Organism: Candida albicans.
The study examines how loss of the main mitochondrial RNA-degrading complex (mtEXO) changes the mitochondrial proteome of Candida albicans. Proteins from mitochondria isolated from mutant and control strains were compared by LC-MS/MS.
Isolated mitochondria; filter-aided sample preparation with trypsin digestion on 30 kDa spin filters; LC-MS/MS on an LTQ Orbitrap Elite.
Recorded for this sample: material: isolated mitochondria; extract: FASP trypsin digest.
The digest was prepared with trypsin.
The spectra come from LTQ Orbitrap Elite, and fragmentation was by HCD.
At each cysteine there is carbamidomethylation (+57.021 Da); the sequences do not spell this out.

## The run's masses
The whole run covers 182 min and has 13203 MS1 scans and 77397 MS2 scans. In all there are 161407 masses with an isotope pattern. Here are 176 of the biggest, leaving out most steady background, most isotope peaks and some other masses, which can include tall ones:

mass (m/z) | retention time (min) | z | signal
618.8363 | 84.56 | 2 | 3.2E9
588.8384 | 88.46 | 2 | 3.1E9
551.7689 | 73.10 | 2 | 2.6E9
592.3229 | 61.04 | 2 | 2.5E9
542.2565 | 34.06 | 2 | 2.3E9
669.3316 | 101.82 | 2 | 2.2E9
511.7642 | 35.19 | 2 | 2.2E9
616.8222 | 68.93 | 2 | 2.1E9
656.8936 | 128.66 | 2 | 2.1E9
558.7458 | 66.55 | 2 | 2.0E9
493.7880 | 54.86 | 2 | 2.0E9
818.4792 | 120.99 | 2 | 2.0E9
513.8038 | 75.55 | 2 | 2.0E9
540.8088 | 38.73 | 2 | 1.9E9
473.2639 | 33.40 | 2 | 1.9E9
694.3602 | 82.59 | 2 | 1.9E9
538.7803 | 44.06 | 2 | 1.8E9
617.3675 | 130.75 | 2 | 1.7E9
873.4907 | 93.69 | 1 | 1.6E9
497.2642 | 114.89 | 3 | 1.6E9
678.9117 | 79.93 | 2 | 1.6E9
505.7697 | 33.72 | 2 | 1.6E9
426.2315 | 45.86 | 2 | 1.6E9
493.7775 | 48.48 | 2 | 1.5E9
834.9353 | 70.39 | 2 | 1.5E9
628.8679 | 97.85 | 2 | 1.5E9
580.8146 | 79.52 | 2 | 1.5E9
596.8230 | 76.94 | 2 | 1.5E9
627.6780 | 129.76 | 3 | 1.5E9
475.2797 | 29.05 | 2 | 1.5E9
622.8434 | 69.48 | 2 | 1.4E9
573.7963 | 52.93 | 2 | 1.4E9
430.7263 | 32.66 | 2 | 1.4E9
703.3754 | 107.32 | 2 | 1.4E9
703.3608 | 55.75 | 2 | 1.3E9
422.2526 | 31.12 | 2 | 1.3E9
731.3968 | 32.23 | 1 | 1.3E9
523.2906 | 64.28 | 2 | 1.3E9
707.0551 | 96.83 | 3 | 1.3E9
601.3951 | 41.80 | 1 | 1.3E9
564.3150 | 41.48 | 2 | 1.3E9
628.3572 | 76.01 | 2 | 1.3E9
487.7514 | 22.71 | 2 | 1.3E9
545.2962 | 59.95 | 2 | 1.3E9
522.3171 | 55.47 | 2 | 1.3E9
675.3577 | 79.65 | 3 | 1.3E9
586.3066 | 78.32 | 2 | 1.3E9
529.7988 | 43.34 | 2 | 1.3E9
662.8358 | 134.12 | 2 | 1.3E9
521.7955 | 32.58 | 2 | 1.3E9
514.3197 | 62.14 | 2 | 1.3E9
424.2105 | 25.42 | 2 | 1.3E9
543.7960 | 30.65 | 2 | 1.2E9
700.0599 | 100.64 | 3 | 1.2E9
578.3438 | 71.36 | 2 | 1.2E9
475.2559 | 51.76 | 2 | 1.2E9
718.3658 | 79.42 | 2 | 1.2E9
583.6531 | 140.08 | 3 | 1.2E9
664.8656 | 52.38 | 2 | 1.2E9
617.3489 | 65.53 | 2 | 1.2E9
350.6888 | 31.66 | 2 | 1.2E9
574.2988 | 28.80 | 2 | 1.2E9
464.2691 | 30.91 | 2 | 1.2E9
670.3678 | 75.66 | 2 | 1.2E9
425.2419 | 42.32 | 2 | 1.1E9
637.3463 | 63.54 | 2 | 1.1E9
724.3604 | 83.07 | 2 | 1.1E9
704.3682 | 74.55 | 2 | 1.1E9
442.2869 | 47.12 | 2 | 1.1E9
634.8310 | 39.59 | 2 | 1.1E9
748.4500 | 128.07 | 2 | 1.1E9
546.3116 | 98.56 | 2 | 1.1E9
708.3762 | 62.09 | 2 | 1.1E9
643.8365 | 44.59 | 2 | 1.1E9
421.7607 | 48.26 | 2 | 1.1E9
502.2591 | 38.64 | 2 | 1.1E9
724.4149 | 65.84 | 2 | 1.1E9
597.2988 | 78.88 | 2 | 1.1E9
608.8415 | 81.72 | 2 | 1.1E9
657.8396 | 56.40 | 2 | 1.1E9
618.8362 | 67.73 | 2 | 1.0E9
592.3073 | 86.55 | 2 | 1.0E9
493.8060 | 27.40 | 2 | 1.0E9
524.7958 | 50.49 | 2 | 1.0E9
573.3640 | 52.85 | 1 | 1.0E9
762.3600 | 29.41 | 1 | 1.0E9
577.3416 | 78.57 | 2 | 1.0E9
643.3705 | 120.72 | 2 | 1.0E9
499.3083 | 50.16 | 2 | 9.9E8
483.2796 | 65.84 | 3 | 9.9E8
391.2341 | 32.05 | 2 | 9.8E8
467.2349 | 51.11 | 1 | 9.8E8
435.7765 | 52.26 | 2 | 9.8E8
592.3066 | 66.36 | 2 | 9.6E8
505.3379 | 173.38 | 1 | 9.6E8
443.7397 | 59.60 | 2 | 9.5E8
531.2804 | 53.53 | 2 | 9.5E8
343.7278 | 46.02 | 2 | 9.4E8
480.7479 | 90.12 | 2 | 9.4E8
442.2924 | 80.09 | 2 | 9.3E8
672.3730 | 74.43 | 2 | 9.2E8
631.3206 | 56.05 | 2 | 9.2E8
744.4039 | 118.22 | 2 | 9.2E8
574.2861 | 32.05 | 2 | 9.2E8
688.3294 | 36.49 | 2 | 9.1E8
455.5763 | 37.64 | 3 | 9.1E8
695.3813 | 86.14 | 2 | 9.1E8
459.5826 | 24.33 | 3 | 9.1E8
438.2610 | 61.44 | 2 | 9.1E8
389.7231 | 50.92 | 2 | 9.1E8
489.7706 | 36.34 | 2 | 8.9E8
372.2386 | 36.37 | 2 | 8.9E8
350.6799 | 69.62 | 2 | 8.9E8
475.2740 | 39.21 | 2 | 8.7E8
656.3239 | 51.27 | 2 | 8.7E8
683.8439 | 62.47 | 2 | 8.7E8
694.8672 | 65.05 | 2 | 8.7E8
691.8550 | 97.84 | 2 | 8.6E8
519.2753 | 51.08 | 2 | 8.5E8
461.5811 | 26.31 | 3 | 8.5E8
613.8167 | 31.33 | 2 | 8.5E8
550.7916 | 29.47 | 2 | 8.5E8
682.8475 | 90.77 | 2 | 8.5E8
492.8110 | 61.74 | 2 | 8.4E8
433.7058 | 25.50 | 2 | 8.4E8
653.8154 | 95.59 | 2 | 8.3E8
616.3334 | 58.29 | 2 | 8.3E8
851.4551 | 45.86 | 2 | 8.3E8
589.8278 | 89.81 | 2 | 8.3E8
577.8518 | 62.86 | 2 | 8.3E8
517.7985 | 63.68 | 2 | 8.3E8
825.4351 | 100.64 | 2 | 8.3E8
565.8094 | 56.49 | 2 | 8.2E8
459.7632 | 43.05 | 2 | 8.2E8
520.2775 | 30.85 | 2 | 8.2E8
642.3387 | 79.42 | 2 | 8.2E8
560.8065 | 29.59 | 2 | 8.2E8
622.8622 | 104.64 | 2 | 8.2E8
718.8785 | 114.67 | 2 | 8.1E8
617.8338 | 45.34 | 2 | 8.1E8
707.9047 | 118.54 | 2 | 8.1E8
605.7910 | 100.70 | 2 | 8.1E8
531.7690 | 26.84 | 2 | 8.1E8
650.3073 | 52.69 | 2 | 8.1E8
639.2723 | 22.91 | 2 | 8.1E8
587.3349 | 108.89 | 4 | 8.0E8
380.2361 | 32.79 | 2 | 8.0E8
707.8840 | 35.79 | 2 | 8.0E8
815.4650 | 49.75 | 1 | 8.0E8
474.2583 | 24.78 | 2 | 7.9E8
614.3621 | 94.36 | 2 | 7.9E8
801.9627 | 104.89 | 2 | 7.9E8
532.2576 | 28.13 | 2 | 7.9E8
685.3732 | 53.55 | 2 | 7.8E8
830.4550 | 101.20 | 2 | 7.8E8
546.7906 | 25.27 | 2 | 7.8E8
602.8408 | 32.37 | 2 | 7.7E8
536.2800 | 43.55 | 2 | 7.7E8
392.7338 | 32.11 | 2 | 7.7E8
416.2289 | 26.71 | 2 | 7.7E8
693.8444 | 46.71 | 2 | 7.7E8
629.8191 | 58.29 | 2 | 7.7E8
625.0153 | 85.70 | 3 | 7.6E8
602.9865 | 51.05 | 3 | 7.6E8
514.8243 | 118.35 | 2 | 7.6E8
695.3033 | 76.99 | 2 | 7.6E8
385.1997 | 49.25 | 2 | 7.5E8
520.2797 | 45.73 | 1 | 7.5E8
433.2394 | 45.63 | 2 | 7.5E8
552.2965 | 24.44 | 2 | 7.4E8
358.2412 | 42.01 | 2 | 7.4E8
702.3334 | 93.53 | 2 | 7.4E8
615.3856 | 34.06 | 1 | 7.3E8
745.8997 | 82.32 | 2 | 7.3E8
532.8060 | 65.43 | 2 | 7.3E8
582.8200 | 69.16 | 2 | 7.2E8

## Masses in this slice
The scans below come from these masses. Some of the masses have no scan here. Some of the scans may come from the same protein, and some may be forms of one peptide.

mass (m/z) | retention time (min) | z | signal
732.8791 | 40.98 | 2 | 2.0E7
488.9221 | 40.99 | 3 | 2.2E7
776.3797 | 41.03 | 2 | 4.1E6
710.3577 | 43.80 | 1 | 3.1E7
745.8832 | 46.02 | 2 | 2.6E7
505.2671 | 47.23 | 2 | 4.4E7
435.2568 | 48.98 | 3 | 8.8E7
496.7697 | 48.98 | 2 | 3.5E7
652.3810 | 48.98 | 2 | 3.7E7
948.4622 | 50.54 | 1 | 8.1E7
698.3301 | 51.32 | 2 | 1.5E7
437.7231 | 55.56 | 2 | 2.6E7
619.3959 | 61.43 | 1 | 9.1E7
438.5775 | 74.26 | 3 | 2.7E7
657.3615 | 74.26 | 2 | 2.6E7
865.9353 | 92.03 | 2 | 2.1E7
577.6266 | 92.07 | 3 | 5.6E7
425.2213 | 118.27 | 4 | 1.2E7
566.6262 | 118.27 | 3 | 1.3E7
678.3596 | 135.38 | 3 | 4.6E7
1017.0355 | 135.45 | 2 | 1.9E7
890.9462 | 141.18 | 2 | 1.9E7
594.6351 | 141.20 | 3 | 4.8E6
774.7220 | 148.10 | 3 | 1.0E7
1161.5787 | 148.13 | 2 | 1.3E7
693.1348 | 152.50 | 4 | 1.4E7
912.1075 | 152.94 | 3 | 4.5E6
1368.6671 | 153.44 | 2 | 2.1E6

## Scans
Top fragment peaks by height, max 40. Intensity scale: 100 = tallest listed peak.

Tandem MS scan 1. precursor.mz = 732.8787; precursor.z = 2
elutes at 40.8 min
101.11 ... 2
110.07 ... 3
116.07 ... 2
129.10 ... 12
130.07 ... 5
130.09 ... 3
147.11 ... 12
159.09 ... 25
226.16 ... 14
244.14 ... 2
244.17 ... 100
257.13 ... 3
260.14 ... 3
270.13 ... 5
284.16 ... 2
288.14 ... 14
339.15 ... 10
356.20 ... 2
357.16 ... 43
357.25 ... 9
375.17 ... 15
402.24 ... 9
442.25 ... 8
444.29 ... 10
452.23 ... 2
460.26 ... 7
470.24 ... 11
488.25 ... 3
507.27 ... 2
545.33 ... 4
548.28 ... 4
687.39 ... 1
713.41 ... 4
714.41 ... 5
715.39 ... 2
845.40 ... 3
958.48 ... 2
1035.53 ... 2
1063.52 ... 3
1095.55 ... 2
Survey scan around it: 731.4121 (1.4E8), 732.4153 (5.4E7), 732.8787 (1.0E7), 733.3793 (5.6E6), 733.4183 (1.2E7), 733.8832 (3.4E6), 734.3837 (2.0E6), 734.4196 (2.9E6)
Marked peaks: 147.11 -> y1 +K, 402.24 -> y4 +PGT, 845.40 -> y8, 958.48 -> y9 +I, 1095.55 -> y10 +H, 548.28 -> y10++, 257.13 -> b4, 507.27 -> b6 +IH, 1063.52 -> b11, 129.10 -> y1-H2O, 130.09 -> y1-NH3, 1035.53 -> a11, 101.11 -> imm K, 110.07 -> imm H
Peptide: GAAGIHIEDQAPGTK
Probability correct: 90%
Other candidates: none

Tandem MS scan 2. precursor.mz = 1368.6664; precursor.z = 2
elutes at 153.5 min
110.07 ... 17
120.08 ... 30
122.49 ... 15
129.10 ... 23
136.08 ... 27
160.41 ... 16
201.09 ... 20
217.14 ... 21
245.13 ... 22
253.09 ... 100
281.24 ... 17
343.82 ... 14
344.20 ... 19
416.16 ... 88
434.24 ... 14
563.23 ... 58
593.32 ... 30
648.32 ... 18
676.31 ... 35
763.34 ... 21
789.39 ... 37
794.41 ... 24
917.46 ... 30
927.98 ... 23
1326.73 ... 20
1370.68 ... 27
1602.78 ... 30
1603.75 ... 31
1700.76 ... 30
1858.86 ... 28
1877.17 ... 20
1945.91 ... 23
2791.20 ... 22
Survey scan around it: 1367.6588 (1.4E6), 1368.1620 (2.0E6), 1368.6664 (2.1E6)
Marked peaks: 1602.78 -> y16, 1945.91 -> y20, 253.09 -> b2 +DH, 416.16 -> b3 +Y, 563.23 -> b4 +F, 676.31 -> b5 +I, 789.39 -> b6 +I, 917.46 -> b8 +GA, 129.10 -> y1-H2O, 648.32 -> a5, 201.09 -> int. EA, 110.07 -> imm H, 120.08 -> imm F, 136.08 -> imm Y
Peptide: DHYFIIGATNPEAGDLAALMAEAESK with an M+2 precursor
Probability correct: 90%
Other candidates: none

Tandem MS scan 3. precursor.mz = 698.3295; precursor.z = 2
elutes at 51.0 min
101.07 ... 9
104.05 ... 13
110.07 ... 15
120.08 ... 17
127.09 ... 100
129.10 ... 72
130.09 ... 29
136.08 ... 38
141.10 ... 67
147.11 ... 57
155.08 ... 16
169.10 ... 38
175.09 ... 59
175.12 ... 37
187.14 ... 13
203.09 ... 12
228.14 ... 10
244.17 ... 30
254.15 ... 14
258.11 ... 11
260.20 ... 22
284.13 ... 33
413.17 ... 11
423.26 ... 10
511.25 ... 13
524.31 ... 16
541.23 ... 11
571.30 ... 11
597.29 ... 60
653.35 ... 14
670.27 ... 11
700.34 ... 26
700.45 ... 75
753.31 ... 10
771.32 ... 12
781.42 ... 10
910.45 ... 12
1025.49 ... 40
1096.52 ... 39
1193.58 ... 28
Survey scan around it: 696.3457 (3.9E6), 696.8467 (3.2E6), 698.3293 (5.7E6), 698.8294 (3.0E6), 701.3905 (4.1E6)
Marked peaks: 147.11 -> y1 +K, 260.20 -> y2 +I, 423.26 -> y3 +Y, 524.31 -> y4 +T, 653.35 -> y5 +E, 781.42 -> y6 +Q, 910.45 -> y7 +E, 1025.49 -> y8 +D, 1096.52 -> y9 +A, 1193.58 -> y10 +P, 597.29 -> y10++, 203.09 -> b2 +AM, 129.10 -> y1-H2O, 130.09 -> y1-NH3, 175.09 -> a2, 141.10 -> int. PA-CO, 169.10 -> int. PA, 258.11 -> int. EQ, 284.13 -> int. PAD, 413.17 -> int. PADE, 541.23 -> int. PADEQ, 670.27 -> int. PADEQE, 101.07 -> imm Q, 104.05 -> imm M, 136.08 -> imm Y
Peptide: AMPADEQETYIK
Probability correct: 99%
Other candidates: none

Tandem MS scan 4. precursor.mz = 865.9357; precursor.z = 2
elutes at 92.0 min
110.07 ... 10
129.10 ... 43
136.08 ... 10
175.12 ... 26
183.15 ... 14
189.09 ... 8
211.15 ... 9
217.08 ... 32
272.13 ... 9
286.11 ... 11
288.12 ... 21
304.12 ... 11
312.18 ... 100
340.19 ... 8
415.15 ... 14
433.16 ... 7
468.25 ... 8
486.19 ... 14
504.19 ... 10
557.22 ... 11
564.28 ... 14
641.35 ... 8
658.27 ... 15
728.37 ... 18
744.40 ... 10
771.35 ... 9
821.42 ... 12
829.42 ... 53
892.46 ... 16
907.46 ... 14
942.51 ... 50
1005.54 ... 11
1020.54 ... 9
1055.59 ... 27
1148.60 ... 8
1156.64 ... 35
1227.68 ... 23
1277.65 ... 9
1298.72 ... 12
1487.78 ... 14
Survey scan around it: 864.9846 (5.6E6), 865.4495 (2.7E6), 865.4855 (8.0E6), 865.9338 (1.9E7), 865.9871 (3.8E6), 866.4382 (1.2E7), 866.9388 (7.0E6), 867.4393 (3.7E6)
Marked peaks: 175.12 -> y1 +R, 312.18 -> y2 +H, 641.35 -> y5 +TID, 728.37 -> y6 +S, 829.42 -> y7 +T, 942.51 -> y8 +I, 1055.59 -> y9 +L, 1156.64 -> y10 +T, 1227.68 -> y11 +A, 1298.72 -> y12 +A, 217.08 -> b2 +TD, 304.12 -> b3 +S, 433.16 -> b4 +E, 504.19 -> b5 +A, 286.11 -> b3-H2O, 415.15 -> b4-H2O, 486.19 -> b5-H2O, 557.22 -> b6-H2O, 658.27 -> b7-H2O, 771.35 -> b8-H2O, 189.09 -> a2, 272.13 -> int. EAA, 288.12 -> int. SEA, 110.07 -> imm H
Peptide: TDSEAATLITSTIDHR
Probability correct: 99%
Other candidates: none

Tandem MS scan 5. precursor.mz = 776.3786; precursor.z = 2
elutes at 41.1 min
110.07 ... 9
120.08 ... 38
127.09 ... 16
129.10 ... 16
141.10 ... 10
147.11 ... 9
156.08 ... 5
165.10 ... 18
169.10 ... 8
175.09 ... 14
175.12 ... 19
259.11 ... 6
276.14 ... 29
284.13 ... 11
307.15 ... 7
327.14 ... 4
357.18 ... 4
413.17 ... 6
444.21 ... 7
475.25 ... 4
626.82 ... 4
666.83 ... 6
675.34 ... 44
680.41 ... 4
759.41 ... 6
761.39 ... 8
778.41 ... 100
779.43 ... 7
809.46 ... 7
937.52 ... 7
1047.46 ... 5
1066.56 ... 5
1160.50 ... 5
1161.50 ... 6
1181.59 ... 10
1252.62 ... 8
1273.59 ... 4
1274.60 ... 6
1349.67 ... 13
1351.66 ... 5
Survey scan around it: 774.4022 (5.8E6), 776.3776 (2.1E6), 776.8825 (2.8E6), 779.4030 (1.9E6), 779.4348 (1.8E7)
Against scan 3, this peptide measures about 156.10 Da heavier. Shifted by that mass: that scan's y4 to 680.41 (y5 here), y5 to 809.46 (y6 here), y6 to 937.52 (y7 here), y7 to 1066.56 (y8 here), y8 to 1181.59 (y9 here).
Marked peaks: 175.12 -> y1 +R, 680.41 -> y5, 809.46 -> y6 +E, 937.52 -> y7 +Q, 1066.56 -> y8 +E, 1181.59 -> y9 +D, 1252.62 -> y10 +A, 626.82 -> y10++, 1349.67 -> y11 +P, 675.34 -> y11++, 666.83 -> y11-NH3++, 175.09 -> a2, 284.13 -> int. PAD, 413.17 -> int. PADE
Peptide: AMPADEQETYIKR
Probability correct: 99%
Other candidates: none

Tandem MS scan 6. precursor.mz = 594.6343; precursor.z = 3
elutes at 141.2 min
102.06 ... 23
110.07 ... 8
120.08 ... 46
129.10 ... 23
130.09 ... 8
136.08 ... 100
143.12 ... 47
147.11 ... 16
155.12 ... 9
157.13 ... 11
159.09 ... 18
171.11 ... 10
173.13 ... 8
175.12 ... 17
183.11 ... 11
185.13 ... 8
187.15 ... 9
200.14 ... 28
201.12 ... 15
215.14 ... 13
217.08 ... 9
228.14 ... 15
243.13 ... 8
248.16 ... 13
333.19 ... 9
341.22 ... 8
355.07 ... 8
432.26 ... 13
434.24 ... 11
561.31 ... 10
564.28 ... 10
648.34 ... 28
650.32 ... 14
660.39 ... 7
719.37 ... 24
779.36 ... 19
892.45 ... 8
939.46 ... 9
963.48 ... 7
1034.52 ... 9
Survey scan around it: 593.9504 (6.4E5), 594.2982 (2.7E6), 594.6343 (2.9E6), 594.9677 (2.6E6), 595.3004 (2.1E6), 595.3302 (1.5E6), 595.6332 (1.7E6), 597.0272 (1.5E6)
Marked peaks: 147.11 -> y1 +K, 248.16 -> y2 +T, 434.24 -> y3 +W, 650.32 -> y5 +SE, 779.36 -> y6 +E, 892.45 -> y7 +I, 963.48 -> y8 +A, 1034.52 -> y9 +A, 171.11 -> b2 +GI, 129.10 -> y1-H2O, 130.09 -> y1-NH3, 143.12 -> a2, 157.13 -> int. LA-CO, 185.13 -> int. LA, 215.14 -> int. EL-CO, 217.08 -> int. ES, 243.13 -> int. EL, 102.06 -> imm E, 136.08 -> imm Y, 159.09 -> imm W
Peptide: GIYGNELAAIESEWTK with an M+1 precursor
Probability correct: 98%
Other candidates: none

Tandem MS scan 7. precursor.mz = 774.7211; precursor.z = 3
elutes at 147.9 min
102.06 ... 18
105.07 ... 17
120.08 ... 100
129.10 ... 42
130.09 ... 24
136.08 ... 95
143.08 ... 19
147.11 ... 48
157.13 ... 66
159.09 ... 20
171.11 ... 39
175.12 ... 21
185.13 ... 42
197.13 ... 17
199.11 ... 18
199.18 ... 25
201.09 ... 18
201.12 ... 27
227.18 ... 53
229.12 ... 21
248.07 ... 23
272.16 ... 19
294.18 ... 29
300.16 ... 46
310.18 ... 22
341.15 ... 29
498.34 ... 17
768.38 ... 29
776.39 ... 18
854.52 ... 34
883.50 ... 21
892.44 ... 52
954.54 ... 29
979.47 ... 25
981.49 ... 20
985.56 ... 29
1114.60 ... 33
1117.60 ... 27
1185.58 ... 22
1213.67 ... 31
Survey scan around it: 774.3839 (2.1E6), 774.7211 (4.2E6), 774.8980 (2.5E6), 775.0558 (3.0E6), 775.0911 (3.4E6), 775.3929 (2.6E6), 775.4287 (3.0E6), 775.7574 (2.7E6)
Marked peaks: 147.11 -> y1 +K, 892.44 -> y7, 979.47 -> y8 +S, 143.08 -> b2 +AA, 768.38 -> b7, 129.10 -> y1-H2O, 130.09 -> y1-NH3, 341.15 -> int. PDQ, 120.08 -> imm F, 136.08 -> imm Y, 159.09 -> imm W
Peptide: AAVPDQWLAYNLSPSFNWNK with an M+1 precursor
Probability correct: 85%
Other candidates: none

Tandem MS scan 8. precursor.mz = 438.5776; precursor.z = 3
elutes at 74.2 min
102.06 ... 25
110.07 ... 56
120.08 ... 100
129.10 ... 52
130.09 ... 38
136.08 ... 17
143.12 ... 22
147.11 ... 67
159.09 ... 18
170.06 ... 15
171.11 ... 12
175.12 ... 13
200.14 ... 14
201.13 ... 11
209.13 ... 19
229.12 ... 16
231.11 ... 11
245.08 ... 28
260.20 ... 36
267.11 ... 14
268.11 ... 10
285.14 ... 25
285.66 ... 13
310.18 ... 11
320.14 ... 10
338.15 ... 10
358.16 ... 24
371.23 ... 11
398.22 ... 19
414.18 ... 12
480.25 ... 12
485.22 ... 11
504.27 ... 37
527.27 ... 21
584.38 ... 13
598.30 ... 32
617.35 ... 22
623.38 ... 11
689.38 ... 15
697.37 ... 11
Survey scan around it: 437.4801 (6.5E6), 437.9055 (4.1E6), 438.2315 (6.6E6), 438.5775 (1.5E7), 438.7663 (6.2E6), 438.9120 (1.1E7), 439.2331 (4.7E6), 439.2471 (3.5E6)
Marked peaks: 147.11 -> y1 +K, 260.20 -> y2 +I, 504.27 -> y4 +DE, 617.35 -> y5 +I, 398.22 -> b3 +LFH, 527.27 -> b4 +E, 598.30 -> b5 +A, 697.37 -> b6 +V, 129.10 -> y1-H2O, 130.09 -> y1-NH3, 371.23 -> y3-H2O, 143.12 -> int. AV-CO, 171.11 -> int. AV, 201.13 -> int. ID-CO, 229.12 -> int. ID, 245.08 -> int. DE, 267.11 -> int. HE, 285.14 -> int. FH, 320.14 -> int. HEA-H2O, 338.15 -> int. HEA, 358.16 -> int. IDE, 414.18 -> int. FHE, 485.22 -> int. FHEA, 102.06 -> imm E, 110.07 -> imm H, 120.08 -> imm F
Peptide: LFHEAVIDEIK
Probability correct: 99%
Other candidates: none

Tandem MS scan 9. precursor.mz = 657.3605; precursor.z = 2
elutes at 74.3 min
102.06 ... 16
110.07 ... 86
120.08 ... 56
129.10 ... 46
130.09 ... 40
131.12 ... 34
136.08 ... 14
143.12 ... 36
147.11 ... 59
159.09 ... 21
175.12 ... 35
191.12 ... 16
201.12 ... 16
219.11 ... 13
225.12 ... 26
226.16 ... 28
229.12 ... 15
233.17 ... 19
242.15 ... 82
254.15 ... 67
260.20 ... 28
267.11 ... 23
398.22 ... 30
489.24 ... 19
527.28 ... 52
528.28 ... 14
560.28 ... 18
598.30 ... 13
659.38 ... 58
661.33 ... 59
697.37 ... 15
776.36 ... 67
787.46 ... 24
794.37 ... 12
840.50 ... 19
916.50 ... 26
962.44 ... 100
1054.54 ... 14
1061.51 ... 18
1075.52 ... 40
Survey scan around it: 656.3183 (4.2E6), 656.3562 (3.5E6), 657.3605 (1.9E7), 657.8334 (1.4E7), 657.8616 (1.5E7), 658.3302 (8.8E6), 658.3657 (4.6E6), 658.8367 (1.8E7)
Same neutral mass as scan 8, in a different charge state and at about the same time. The peaks in common include scan 8's b3, b5, b6, y1 and y2.
Marked peaks: 147.11 -> y1 +K, 260.20 -> y2 +I, 787.46 -> y7, 916.50 -> y8 +E, 527.28 -> y9++ +H, 398.22 -> b3 +LFH, 598.30 -> b5 +EA, 697.37 -> b6 +V, 129.10 -> y1-H2O, 130.09 -> y1-NH3, 233.17 -> a2, 102.06 -> imm E, 110.07 -> imm H, 120.08 -> imm F
Peptide: LFHEAVIDEIK
Probability correct: 99%
Other candidates: none

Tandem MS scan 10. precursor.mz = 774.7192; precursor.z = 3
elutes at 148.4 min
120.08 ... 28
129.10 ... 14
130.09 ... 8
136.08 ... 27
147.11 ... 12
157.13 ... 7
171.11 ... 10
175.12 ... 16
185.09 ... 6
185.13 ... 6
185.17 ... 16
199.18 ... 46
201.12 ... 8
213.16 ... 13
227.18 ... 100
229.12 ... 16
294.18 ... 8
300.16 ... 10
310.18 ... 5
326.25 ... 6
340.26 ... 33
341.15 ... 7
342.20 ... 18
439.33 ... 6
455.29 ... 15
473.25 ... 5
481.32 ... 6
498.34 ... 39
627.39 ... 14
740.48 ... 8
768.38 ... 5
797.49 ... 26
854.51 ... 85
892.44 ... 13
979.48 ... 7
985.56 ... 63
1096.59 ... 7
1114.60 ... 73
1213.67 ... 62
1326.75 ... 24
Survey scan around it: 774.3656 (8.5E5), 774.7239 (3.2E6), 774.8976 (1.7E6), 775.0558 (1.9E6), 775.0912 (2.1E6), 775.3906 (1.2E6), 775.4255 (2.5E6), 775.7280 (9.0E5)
Marked peaks: 147.11 -> y1 +K, 892.44 -> y7, 979.48 -> y8 +S, 768.38 -> b7, 129.10 -> y1-H2O, 130.09 -> y1-NH3, 120.08 -> imm F, 136.08 -> imm Y
Peptide: AAVPDQWLAYNLSPSFNWNK with an M+1 precursor
Probability correct: 50%
Other candidates: AAVPDQWLAYN[Deamidated]LSPSFNWNK 5%

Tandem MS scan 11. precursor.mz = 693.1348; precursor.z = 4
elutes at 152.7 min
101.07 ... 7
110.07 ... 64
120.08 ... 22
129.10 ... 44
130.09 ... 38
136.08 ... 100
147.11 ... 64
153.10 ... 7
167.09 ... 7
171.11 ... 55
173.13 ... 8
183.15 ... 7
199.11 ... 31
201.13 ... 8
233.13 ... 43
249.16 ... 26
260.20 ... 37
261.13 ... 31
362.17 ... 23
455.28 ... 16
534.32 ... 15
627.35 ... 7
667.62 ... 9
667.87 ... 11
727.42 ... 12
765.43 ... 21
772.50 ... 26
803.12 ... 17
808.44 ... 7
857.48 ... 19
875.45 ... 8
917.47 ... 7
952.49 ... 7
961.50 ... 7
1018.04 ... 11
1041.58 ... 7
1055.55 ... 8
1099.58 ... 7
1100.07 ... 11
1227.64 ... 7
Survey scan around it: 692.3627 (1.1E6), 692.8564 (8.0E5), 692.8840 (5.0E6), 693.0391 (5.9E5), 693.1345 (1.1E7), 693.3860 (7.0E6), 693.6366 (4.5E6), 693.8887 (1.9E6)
Marked peaks: 147.11 -> y1 +K, 260.20 -> y2 +I, 772.50 -> y8, 455.28 -> y9++ +H, 534.32 -> y11++ +TG, 627.35 -> y13++ +AD, 765.43 -> y22+++, 803.12 -> y23+++ +I, 857.48 -> y24+++ +Y, 667.62 -> y25++++ +P, 199.11 -> b2 +TP, 362.17 -> b3 +Y, 129.10 -> y1-H2O, 130.09 -> y1-NH3, 171.11 -> a2, 233.13 -> int. PY-CO, 261.13 -> int. PY, 110.07 -> imm H, 120.08 -> imm F, 136.08 -> imm Y, 667.87 -> y25++++ M+1
Peptide: TPYIDFLRPIIADADTGHGGITAIIK with an M+1 precursor
Probability correct: 90%
Other candidates: none

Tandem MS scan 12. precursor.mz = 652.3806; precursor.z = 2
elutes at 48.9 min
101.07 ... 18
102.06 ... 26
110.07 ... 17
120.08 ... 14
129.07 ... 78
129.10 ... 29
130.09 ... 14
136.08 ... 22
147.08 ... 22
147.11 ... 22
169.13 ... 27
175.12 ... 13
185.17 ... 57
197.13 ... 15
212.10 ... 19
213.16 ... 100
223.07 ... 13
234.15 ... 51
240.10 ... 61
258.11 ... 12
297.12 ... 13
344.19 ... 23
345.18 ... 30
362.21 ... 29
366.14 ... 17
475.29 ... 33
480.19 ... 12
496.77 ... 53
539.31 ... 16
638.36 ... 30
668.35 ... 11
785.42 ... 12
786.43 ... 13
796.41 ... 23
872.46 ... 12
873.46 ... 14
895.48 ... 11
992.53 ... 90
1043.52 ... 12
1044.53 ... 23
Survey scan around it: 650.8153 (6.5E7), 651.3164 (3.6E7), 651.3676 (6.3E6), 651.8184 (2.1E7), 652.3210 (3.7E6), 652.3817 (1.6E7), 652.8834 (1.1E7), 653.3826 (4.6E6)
Marked peaks: 175.12 -> y1 +R, 539.31 -> y4 +HIN, 668.35 -> y5 +E, 796.41 -> y6 +Q, 895.48 -> y7 +V, 992.53 -> y8 +P, 496.77 -> y8++, 213.16 -> b2 +VL, 185.17 -> a2, 101.07 -> imm Q, 102.06 -> imm E, 110.07 -> imm H
Peptide: VLVPVQEHINR
Probability correct: 99%
Other candidates: none
Apparently also in the isolation window: EQGNSFYLQSK (2+, m/z 650.82): 147.11 -> y1, 234.15 -> y2, 258.11 -> b2, 362.21 -> y3, 475.29 -> y4, 638.36 -> y5, 785.42 -> y6, 872.46 -> y7, 1043.52 -> y9

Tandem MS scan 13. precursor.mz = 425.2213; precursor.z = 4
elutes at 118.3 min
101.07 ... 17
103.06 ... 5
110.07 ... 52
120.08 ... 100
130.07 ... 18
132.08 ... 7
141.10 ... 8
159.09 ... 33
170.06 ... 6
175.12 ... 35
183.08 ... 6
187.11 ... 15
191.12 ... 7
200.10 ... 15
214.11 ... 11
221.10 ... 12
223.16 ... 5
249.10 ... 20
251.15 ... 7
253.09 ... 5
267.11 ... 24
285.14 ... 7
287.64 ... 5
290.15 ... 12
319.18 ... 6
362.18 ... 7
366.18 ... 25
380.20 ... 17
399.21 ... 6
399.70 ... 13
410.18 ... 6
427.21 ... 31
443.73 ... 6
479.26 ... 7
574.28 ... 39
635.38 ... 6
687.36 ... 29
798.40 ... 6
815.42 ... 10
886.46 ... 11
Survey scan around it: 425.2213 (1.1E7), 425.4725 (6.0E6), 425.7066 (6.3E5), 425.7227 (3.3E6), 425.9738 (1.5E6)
Marked peaks: 175.12 -> y1 +R, 290.15 -> y2 +D, 427.21 -> y3 +H, 214.11 -> y3++, 574.28 -> y4 +F, 287.64 -> y4++, 687.36 -> y5 +L, 815.42 -> y6 +Q, 886.46 -> y7 +A, 443.73 -> y7++, 366.18 -> b3 +VEH, 479.26 -> b4 +L, 410.18 -> y3-NH3, 798.40 -> y6-NH3, 399.21 -> y6-H2O++, 399.70 -> y6-NH3++, 200.10 -> int. AQ, 223.16 -> int. HL-CO, 249.10 -> int. EH-H2O, 251.15 -> int. HL, 253.09 -> int. HD, 267.11 -> int. EH, 285.14 -> int. FH, 362.18 -> int. EHL-H2O, 380.20 -> int. EHL, 101.07 -> imm Q, 110.07 -> imm H, 120.08 -> imm F, 159.09 -> imm W
Peptide: VEHLWFAQLFHDR
Probability correct: 99%
Other candidates: none

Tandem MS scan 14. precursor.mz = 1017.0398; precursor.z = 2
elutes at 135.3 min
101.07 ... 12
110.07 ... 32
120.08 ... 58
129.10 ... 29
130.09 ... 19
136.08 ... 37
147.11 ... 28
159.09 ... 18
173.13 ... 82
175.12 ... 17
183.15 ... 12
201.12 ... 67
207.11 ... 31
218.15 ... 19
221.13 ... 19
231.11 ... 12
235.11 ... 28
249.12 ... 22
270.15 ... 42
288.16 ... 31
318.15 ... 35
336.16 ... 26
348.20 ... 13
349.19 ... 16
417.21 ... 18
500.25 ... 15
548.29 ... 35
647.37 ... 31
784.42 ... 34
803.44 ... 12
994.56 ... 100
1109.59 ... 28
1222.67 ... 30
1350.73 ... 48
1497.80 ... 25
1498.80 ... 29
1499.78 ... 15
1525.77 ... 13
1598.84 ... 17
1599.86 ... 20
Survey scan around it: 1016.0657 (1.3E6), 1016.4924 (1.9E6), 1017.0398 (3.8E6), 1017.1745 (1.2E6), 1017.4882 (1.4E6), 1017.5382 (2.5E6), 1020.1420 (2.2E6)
Marked peaks: 147.11 -> y1 +K, 218.15 -> y2 +A, 349.19 -> y3 +M, 548.29 -> y5 +AQ, 647.37 -> y6 +V, 784.42 -> y7 +H, 994.56 -> y9 +PI, 1109.59 -> y10 +D, 1222.67 -> y11 +L, 1350.73 -> y13 +GA, 1497.80 -> y14 +F, 1598.84 -> y15 +T, 201.12 -> b2 +TV, 288.16 -> b3 +S, 129.10 -> y1-H2O, 130.09 -> y1-NH3, 270.15 -> b3-H2O, 417.21 -> b4-H2O, 173.13 -> a2, 207.11 -> int. SF-CO, 221.13 -> int. FT-CO, 231.11 -> int. FT-H2O, 235.11 -> int. SF, 249.12 -> int. FT, 318.15 -> int. SFT-H2O, 336.16 -> int. SFT, 348.20 -> int. PIH, 101.07 -> imm Q, 110.07 -> imm H, 120.08 -> imm F, 1498.80 -> y14 M+1, 1599.86 -> y15 M+1
Peptide: TVSFTFGALDPIHVAQMAK
Probability correct: 99%
Other candidates: none

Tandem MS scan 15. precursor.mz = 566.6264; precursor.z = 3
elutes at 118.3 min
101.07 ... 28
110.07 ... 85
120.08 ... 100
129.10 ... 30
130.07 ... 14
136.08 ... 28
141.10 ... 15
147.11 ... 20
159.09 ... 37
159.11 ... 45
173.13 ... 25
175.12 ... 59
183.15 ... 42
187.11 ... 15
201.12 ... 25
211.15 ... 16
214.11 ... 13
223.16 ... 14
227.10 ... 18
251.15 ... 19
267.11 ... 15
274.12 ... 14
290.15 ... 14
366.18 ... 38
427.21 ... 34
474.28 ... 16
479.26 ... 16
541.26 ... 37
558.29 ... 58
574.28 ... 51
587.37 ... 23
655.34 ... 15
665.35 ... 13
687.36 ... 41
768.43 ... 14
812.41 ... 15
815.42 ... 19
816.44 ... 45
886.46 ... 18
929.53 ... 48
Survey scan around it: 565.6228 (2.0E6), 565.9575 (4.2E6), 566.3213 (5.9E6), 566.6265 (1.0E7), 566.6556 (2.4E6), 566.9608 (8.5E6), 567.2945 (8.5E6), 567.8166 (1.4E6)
The same neutral mass as scan 13, at another charge and at about the same time. Shared peaks include scan 13's y1, y2, y3, y3++, y4, y5, y6 and y7.
Marked peaks: 175.12 -> y1 +R, 290.15 -> y2 +D, 427.21 -> y3 +H, 214.11 -> y3++, 574.28 -> y4 +F, 687.36 -> y5 +L, 815.42 -> y6 +Q, 886.46 -> y7 +A, 366.18 -> b3 +VEH, 479.26 -> b4 +L, 665.35 -> b5 +W, 812.41 -> b6 +F, 201.12 -> a2, 223.16 -> int. HL-CO, 251.15 -> int. HL, 267.11 -> int. EH, 101.07 -> imm Q, 110.07 -> imm H, 120.08 -> imm F, 159.09 -> imm W
Peptide: VEHLWFAQLFHDR
Probability correct: 99%
Other candidates: none

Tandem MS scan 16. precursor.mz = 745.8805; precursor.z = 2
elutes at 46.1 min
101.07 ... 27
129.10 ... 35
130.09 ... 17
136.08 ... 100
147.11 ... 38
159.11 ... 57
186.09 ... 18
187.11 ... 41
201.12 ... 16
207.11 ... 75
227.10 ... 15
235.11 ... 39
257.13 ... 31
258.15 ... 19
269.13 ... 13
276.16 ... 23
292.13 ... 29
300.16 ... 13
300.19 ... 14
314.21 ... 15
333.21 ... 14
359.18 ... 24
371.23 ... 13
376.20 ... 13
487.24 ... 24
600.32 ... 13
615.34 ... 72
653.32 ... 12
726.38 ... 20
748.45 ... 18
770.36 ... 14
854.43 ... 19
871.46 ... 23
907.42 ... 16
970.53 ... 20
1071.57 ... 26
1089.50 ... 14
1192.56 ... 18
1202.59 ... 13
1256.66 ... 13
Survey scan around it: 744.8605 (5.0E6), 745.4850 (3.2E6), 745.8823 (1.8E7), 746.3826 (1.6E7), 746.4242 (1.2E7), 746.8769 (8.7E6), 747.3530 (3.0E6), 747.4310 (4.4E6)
Marked peaks: 147.11 -> y1 +K, 276.16 -> y2 +E, 615.34 -> y5 +PEI, 871.46 -> y7 +QQ, 970.53 -> y8 +V, 1071.57 -> y9 +T, 600.32 -> y10++ +Q, 1256.66 -> y11 +G, 235.11 -> b2 +AY, 292.13 -> b3 +G, 129.10 -> y1-H2O, 130.09 -> y1-NH3, 258.15 -> y2-H2O, 371.23 -> y3-H2O, 726.38 -> y6-NH3, 854.43 -> y7-NH3, 207.11 -> a2, 186.09 -> int. GQ, 201.12 -> int. TV, 227.10 -> int. PE, 257.13 -> int. QQ, 101.07 -> imm Q, 136.08 -> imm Y
Peptide: AYGQTVQQPEIEK
Probability correct: 99%
Other candidates: none
Apparently also in the isolation window: SVIADVHTTEYEK (2+, m/z 746.37): 187.11 -> b2, 300.19 -> b3, 770.36 -> y6, 907.42 -> y7, 1192.56 -> y10

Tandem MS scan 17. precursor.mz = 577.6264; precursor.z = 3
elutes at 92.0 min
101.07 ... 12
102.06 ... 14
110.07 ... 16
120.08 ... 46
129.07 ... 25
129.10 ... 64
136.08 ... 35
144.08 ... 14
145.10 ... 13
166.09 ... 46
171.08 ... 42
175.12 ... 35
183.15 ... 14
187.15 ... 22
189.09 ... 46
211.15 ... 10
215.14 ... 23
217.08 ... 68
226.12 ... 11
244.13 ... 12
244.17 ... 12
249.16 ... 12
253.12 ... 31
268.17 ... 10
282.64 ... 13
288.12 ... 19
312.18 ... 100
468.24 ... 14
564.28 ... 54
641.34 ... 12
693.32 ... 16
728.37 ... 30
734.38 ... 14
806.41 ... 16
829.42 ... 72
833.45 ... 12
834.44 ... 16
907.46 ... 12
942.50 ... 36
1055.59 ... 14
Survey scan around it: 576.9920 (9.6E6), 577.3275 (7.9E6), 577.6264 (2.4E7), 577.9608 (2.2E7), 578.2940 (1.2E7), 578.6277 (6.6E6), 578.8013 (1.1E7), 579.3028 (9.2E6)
Same neutral mass as scan 4, at another charge and at about the same time. The peaks in common include that scan's b2, y1, y2, y5, y6, y7, y8 and y9.
Marked peaks: 175.12 -> y1 +R, 312.18 -> y2 +H, 641.34 -> y5 +TID, 728.37 -> y6 +S, 829.42 -> y7 +T, 942.50 -> y8 +I, 1055.59 -> y9 +L, 217.08 -> b2 +TD, 806.41 -> y15-H2O++, 189.09 -> a2, 187.15 -> int. TL-CO, 215.14 -> int. TL, 226.12 -> int. AAT-H2O, 244.13 -> int. AAT, 288.12 -> int. SEA, 102.06 -> imm E, 110.07 -> imm H
Peptide: TDSEAATLITSTIDHR
Probability correct: 99%
Other candidates: none

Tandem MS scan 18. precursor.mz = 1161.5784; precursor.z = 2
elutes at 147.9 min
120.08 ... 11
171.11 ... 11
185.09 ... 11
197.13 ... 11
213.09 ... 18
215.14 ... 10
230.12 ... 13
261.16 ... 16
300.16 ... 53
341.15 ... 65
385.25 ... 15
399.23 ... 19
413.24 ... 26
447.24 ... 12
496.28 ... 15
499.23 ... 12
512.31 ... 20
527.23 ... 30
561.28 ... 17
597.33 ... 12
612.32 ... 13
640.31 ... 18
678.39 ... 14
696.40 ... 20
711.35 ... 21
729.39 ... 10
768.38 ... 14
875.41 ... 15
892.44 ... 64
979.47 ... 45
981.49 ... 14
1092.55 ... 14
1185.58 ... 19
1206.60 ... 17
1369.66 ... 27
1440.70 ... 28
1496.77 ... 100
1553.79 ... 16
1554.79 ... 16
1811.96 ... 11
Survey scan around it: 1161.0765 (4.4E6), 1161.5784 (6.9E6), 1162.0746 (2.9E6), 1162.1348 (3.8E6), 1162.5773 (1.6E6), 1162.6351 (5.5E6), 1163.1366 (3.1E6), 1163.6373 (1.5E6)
Marked peaks: 261.16 -> y2 +NK, 447.24 -> y3 +W, 561.28 -> y4 +N, 892.44 -> y7 +PSF, 979.47 -> y8 +S, 1092.55 -> y9 +L, 1206.60 -> y10 +N, 1369.66 -> y11 +Y, 1440.70 -> y12 +A, 1553.79 -> y13 +L, 875.41 -> y7-NH3, 768.38 -> y13-H2O++, 341.15 -> int. PDQ, 527.23 -> int. PDQW, 640.31 -> int. PDQWL, 711.35 -> int. PDQWLA, 120.08 -> imm F, 1554.79 -> y13 M+1
Peptide: AAVPDQWLAYNLSPSFNWNK with an M+1 precursor
Probability correct: 98%
Other candidates: none

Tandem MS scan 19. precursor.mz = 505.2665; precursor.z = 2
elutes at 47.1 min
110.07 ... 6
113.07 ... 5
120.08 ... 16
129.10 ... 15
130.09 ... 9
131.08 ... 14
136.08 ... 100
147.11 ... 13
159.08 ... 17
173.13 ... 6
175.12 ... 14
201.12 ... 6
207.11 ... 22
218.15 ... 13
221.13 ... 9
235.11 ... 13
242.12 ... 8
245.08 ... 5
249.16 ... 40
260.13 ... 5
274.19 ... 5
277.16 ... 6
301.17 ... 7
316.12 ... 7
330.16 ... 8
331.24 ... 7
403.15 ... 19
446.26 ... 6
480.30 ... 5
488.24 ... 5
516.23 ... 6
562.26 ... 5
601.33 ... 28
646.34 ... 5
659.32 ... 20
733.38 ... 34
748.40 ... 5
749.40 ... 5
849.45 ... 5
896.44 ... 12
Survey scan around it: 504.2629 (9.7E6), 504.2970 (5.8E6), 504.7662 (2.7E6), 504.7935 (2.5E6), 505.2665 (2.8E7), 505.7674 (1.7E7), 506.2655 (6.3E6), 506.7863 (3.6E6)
Marked peaks: 147.11 -> y1 +K, 218.15 -> y2 +A, 331.24 -> y3 +I, 446.26 -> y4 +D, 646.34 -> y6 +AE, 733.38 -> y7 +S, 896.44 -> y8 +Y, 277.16 -> b2 +IY, 129.10 -> y1-H2O, 130.09 -> y1-NH3, 201.12 -> y2-NH3, 249.16 -> a2, 131.08 -> int. SA-CO, 159.08 -> int. SA, 245.08 -> int. ED, 316.12 -> int. AED, 403.15 -> int. SAED, 136.08 -> imm Y
Peptide: IYSAEDIAK
Probability correct: 99%
Other candidates: none

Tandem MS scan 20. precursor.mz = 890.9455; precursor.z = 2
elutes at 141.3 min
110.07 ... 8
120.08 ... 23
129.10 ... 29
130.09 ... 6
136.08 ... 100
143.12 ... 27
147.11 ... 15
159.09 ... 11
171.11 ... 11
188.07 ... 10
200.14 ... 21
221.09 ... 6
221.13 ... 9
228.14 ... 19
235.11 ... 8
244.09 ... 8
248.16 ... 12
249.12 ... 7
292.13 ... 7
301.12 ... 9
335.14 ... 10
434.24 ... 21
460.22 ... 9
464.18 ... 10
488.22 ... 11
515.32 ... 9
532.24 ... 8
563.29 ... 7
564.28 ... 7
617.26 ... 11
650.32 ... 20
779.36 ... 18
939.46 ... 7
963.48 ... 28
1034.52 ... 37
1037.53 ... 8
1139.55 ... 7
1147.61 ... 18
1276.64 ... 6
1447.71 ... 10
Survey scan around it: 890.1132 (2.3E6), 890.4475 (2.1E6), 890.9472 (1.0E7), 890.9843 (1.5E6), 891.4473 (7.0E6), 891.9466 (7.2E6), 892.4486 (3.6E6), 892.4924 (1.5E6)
Marked peaks: 147.11 -> y1 +K, 248.16 -> y2 +T, 434.24 -> y3 +W, 563.29 -> y4 +E, 650.32 -> y5 +S, 779.36 -> y6 +E, 963.48 -> y8 +AI, 1034.52 -> y9 +A, 1147.61 -> y10 +L, 1276.64 -> y11 +E, 1447.71 -> y13 +GN, 171.11 -> b2 +GI, 129.10 -> y1-H2O, 130.09 -> y1-NH3, 488.22 -> b5-NH3, 617.26 -> b6-NH3, 143.12 -> a2, 221.09 -> int. YG, 244.09 -> int. NE, 301.12 -> int. GNE, 335.14 -> int. YGN, 464.18 -> int. YGNE, 136.08 -> imm Y, 159.09 -> imm W
Peptide: GIYGNELAAIESEWTK
Probability correct: 99%
Other candidates: none

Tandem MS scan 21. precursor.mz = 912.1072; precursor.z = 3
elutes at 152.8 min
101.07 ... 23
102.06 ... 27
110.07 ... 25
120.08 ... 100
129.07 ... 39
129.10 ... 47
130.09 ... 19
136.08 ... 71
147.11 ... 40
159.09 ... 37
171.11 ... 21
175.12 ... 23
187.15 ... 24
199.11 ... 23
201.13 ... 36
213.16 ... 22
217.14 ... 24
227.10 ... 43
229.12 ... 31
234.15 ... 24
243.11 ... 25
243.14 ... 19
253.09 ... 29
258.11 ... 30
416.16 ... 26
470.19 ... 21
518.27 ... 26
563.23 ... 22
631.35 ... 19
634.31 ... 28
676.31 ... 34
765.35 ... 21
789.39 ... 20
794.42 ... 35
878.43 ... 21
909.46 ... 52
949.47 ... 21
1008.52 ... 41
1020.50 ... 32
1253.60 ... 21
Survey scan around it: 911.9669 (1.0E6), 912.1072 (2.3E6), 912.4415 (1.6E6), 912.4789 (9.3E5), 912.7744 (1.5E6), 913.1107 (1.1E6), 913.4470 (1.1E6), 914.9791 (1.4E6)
Marked peaks: 147.11 -> y1 +K, 234.15 -> y2 +S, 634.31 -> y6, 765.35 -> y7 +M, 878.43 -> y8 +L, 949.47 -> y9 +A, 1020.50 -> y10 +A, 909.46 -> y18++, 253.09 -> b2 +DH, 416.16 -> b3 +Y, 563.23 -> b4 +F, 676.31 -> b5 +I, 789.39 -> b6 +I, 129.10 -> y1-H2O, 130.09 -> y1-NH3, 101.07 -> int. GA-CO, 129.07 -> int. GA, 171.11 -> int. IG, 199.11 -> int. PE-CO, 201.13 -> int. DL-CO, 227.10 -> int. PE, 229.12 -> int. DL, 258.11 -> int. EAG, 470.19 -> int. PEAGD, 102.06 -> imm E, 110.07 -> imm H, 120.08 -> imm F, 136.08 -> imm Y
Peptide: DHYFIIGATNPEAGDLAALMAEAESK
Probability correct: 90%
Other candidates: none

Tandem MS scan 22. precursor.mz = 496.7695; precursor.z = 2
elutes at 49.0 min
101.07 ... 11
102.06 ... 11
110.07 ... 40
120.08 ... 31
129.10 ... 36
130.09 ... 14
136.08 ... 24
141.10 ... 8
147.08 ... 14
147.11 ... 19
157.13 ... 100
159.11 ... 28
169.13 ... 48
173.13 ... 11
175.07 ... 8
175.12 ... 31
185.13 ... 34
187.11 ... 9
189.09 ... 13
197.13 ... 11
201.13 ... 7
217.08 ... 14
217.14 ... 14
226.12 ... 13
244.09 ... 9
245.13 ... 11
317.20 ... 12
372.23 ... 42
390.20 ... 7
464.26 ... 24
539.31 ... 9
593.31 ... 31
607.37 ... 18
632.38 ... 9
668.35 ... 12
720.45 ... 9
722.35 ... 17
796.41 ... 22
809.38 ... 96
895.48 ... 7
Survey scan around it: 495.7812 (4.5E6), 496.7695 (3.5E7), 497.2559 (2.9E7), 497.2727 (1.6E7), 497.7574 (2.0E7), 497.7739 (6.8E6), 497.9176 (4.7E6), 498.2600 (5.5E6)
Against scan 12, this peptide measures about 311.22 Da lighter. The two peak together, so the shorter may have broken off the longer in the ion source. The peaks in common include scan 12's y1, y4, y5, y6 and y7.
Marked peaks: 175.12 -> y1 +R, 539.31 -> y4 +HIN, 668.35 -> y5 +E, 796.41 -> y6 +Q, 895.48 -> y7 +V, 197.13 -> b2 +PV, 390.20 -> y6-NH3++, 169.13 -> a2, 101.07 -> imm Q, 102.06 -> imm E, 110.07 -> imm H
Peptide: PVQEHINR
Probability correct: 90%
Other candidates: none

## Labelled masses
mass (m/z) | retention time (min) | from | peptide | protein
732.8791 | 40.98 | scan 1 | GAAGIHIEDQAPGTK | ICL1
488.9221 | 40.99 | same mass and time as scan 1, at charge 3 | GAAGIHIEDQAPGTK | ICL1
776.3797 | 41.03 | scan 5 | AMPADEQETYIKR | ICL1
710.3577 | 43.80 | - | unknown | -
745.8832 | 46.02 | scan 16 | AYGQTVQQPEIEK | ICL1
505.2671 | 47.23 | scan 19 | IYSAEDIAK | ICL1
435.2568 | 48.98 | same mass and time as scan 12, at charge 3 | VLVPVQEHINR | ICL1
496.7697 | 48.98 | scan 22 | PVQEHINR | ICL1
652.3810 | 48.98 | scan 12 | VLVPVQEHINR | ICL1
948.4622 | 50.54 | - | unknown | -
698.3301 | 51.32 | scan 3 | AMPADEQETYIK | ICL1
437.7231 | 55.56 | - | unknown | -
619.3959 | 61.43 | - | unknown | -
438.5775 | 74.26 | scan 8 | LFHEAVIDEIK | ICL1
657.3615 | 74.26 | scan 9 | LFHEAVIDEIK | ICL1
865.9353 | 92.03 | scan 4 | TDSEAATLITSTIDHR | ICL1
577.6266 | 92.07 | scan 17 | TDSEAATLITSTIDHR | ICL1
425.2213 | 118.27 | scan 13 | VEHLWFAQLFHDR | ICL1
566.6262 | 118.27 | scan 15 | VEHLWFAQLFHDR | ICL1
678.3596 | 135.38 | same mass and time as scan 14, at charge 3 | TVSFTFGALDPIHVAQMAK | ICL1
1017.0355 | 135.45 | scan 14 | TVSFTFGALDPIHVAQMAK | ICL1
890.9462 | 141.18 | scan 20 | GIYGNELAAIESEWTK | ICL1
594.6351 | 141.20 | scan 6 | GIYGNELAAIESEWTK with an M+1 precursor | ICL1
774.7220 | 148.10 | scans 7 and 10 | AAVPDQWLAYNLSPSFNWNK with an M+1 precursor | ICL1
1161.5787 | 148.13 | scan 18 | AAVPDQWLAYNLSPSFNWNK with an M+1 precursor | ICL1
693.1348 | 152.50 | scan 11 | TPYIDFLRPIIADADTGHGGITAIIK with an M+1 precursor | ICL1
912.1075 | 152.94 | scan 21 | DHYFIIGATNPEAGDLAALMAEAESK | ICL1
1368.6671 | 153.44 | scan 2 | DHYFIIGATNPEAGDLAALMAEAESK with an M+2 precursor | ICL1

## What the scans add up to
- Scans 1, 2, 3, 4, 5, 6, 7, 8, 9, 11, 12, 13, 14, 15, 16, 17, 18, 19, 20, 21 and 22: 15 peptides of Isocitrate lyase (ICL1, Q9P8Q7). These scans cover residues 37-45, 75-93, 131-143, 160-185, 194-208, 217-227, 248-305, 311-321, 420-452 and 489-501 of its 550 residues. Scan 10 may belong here too.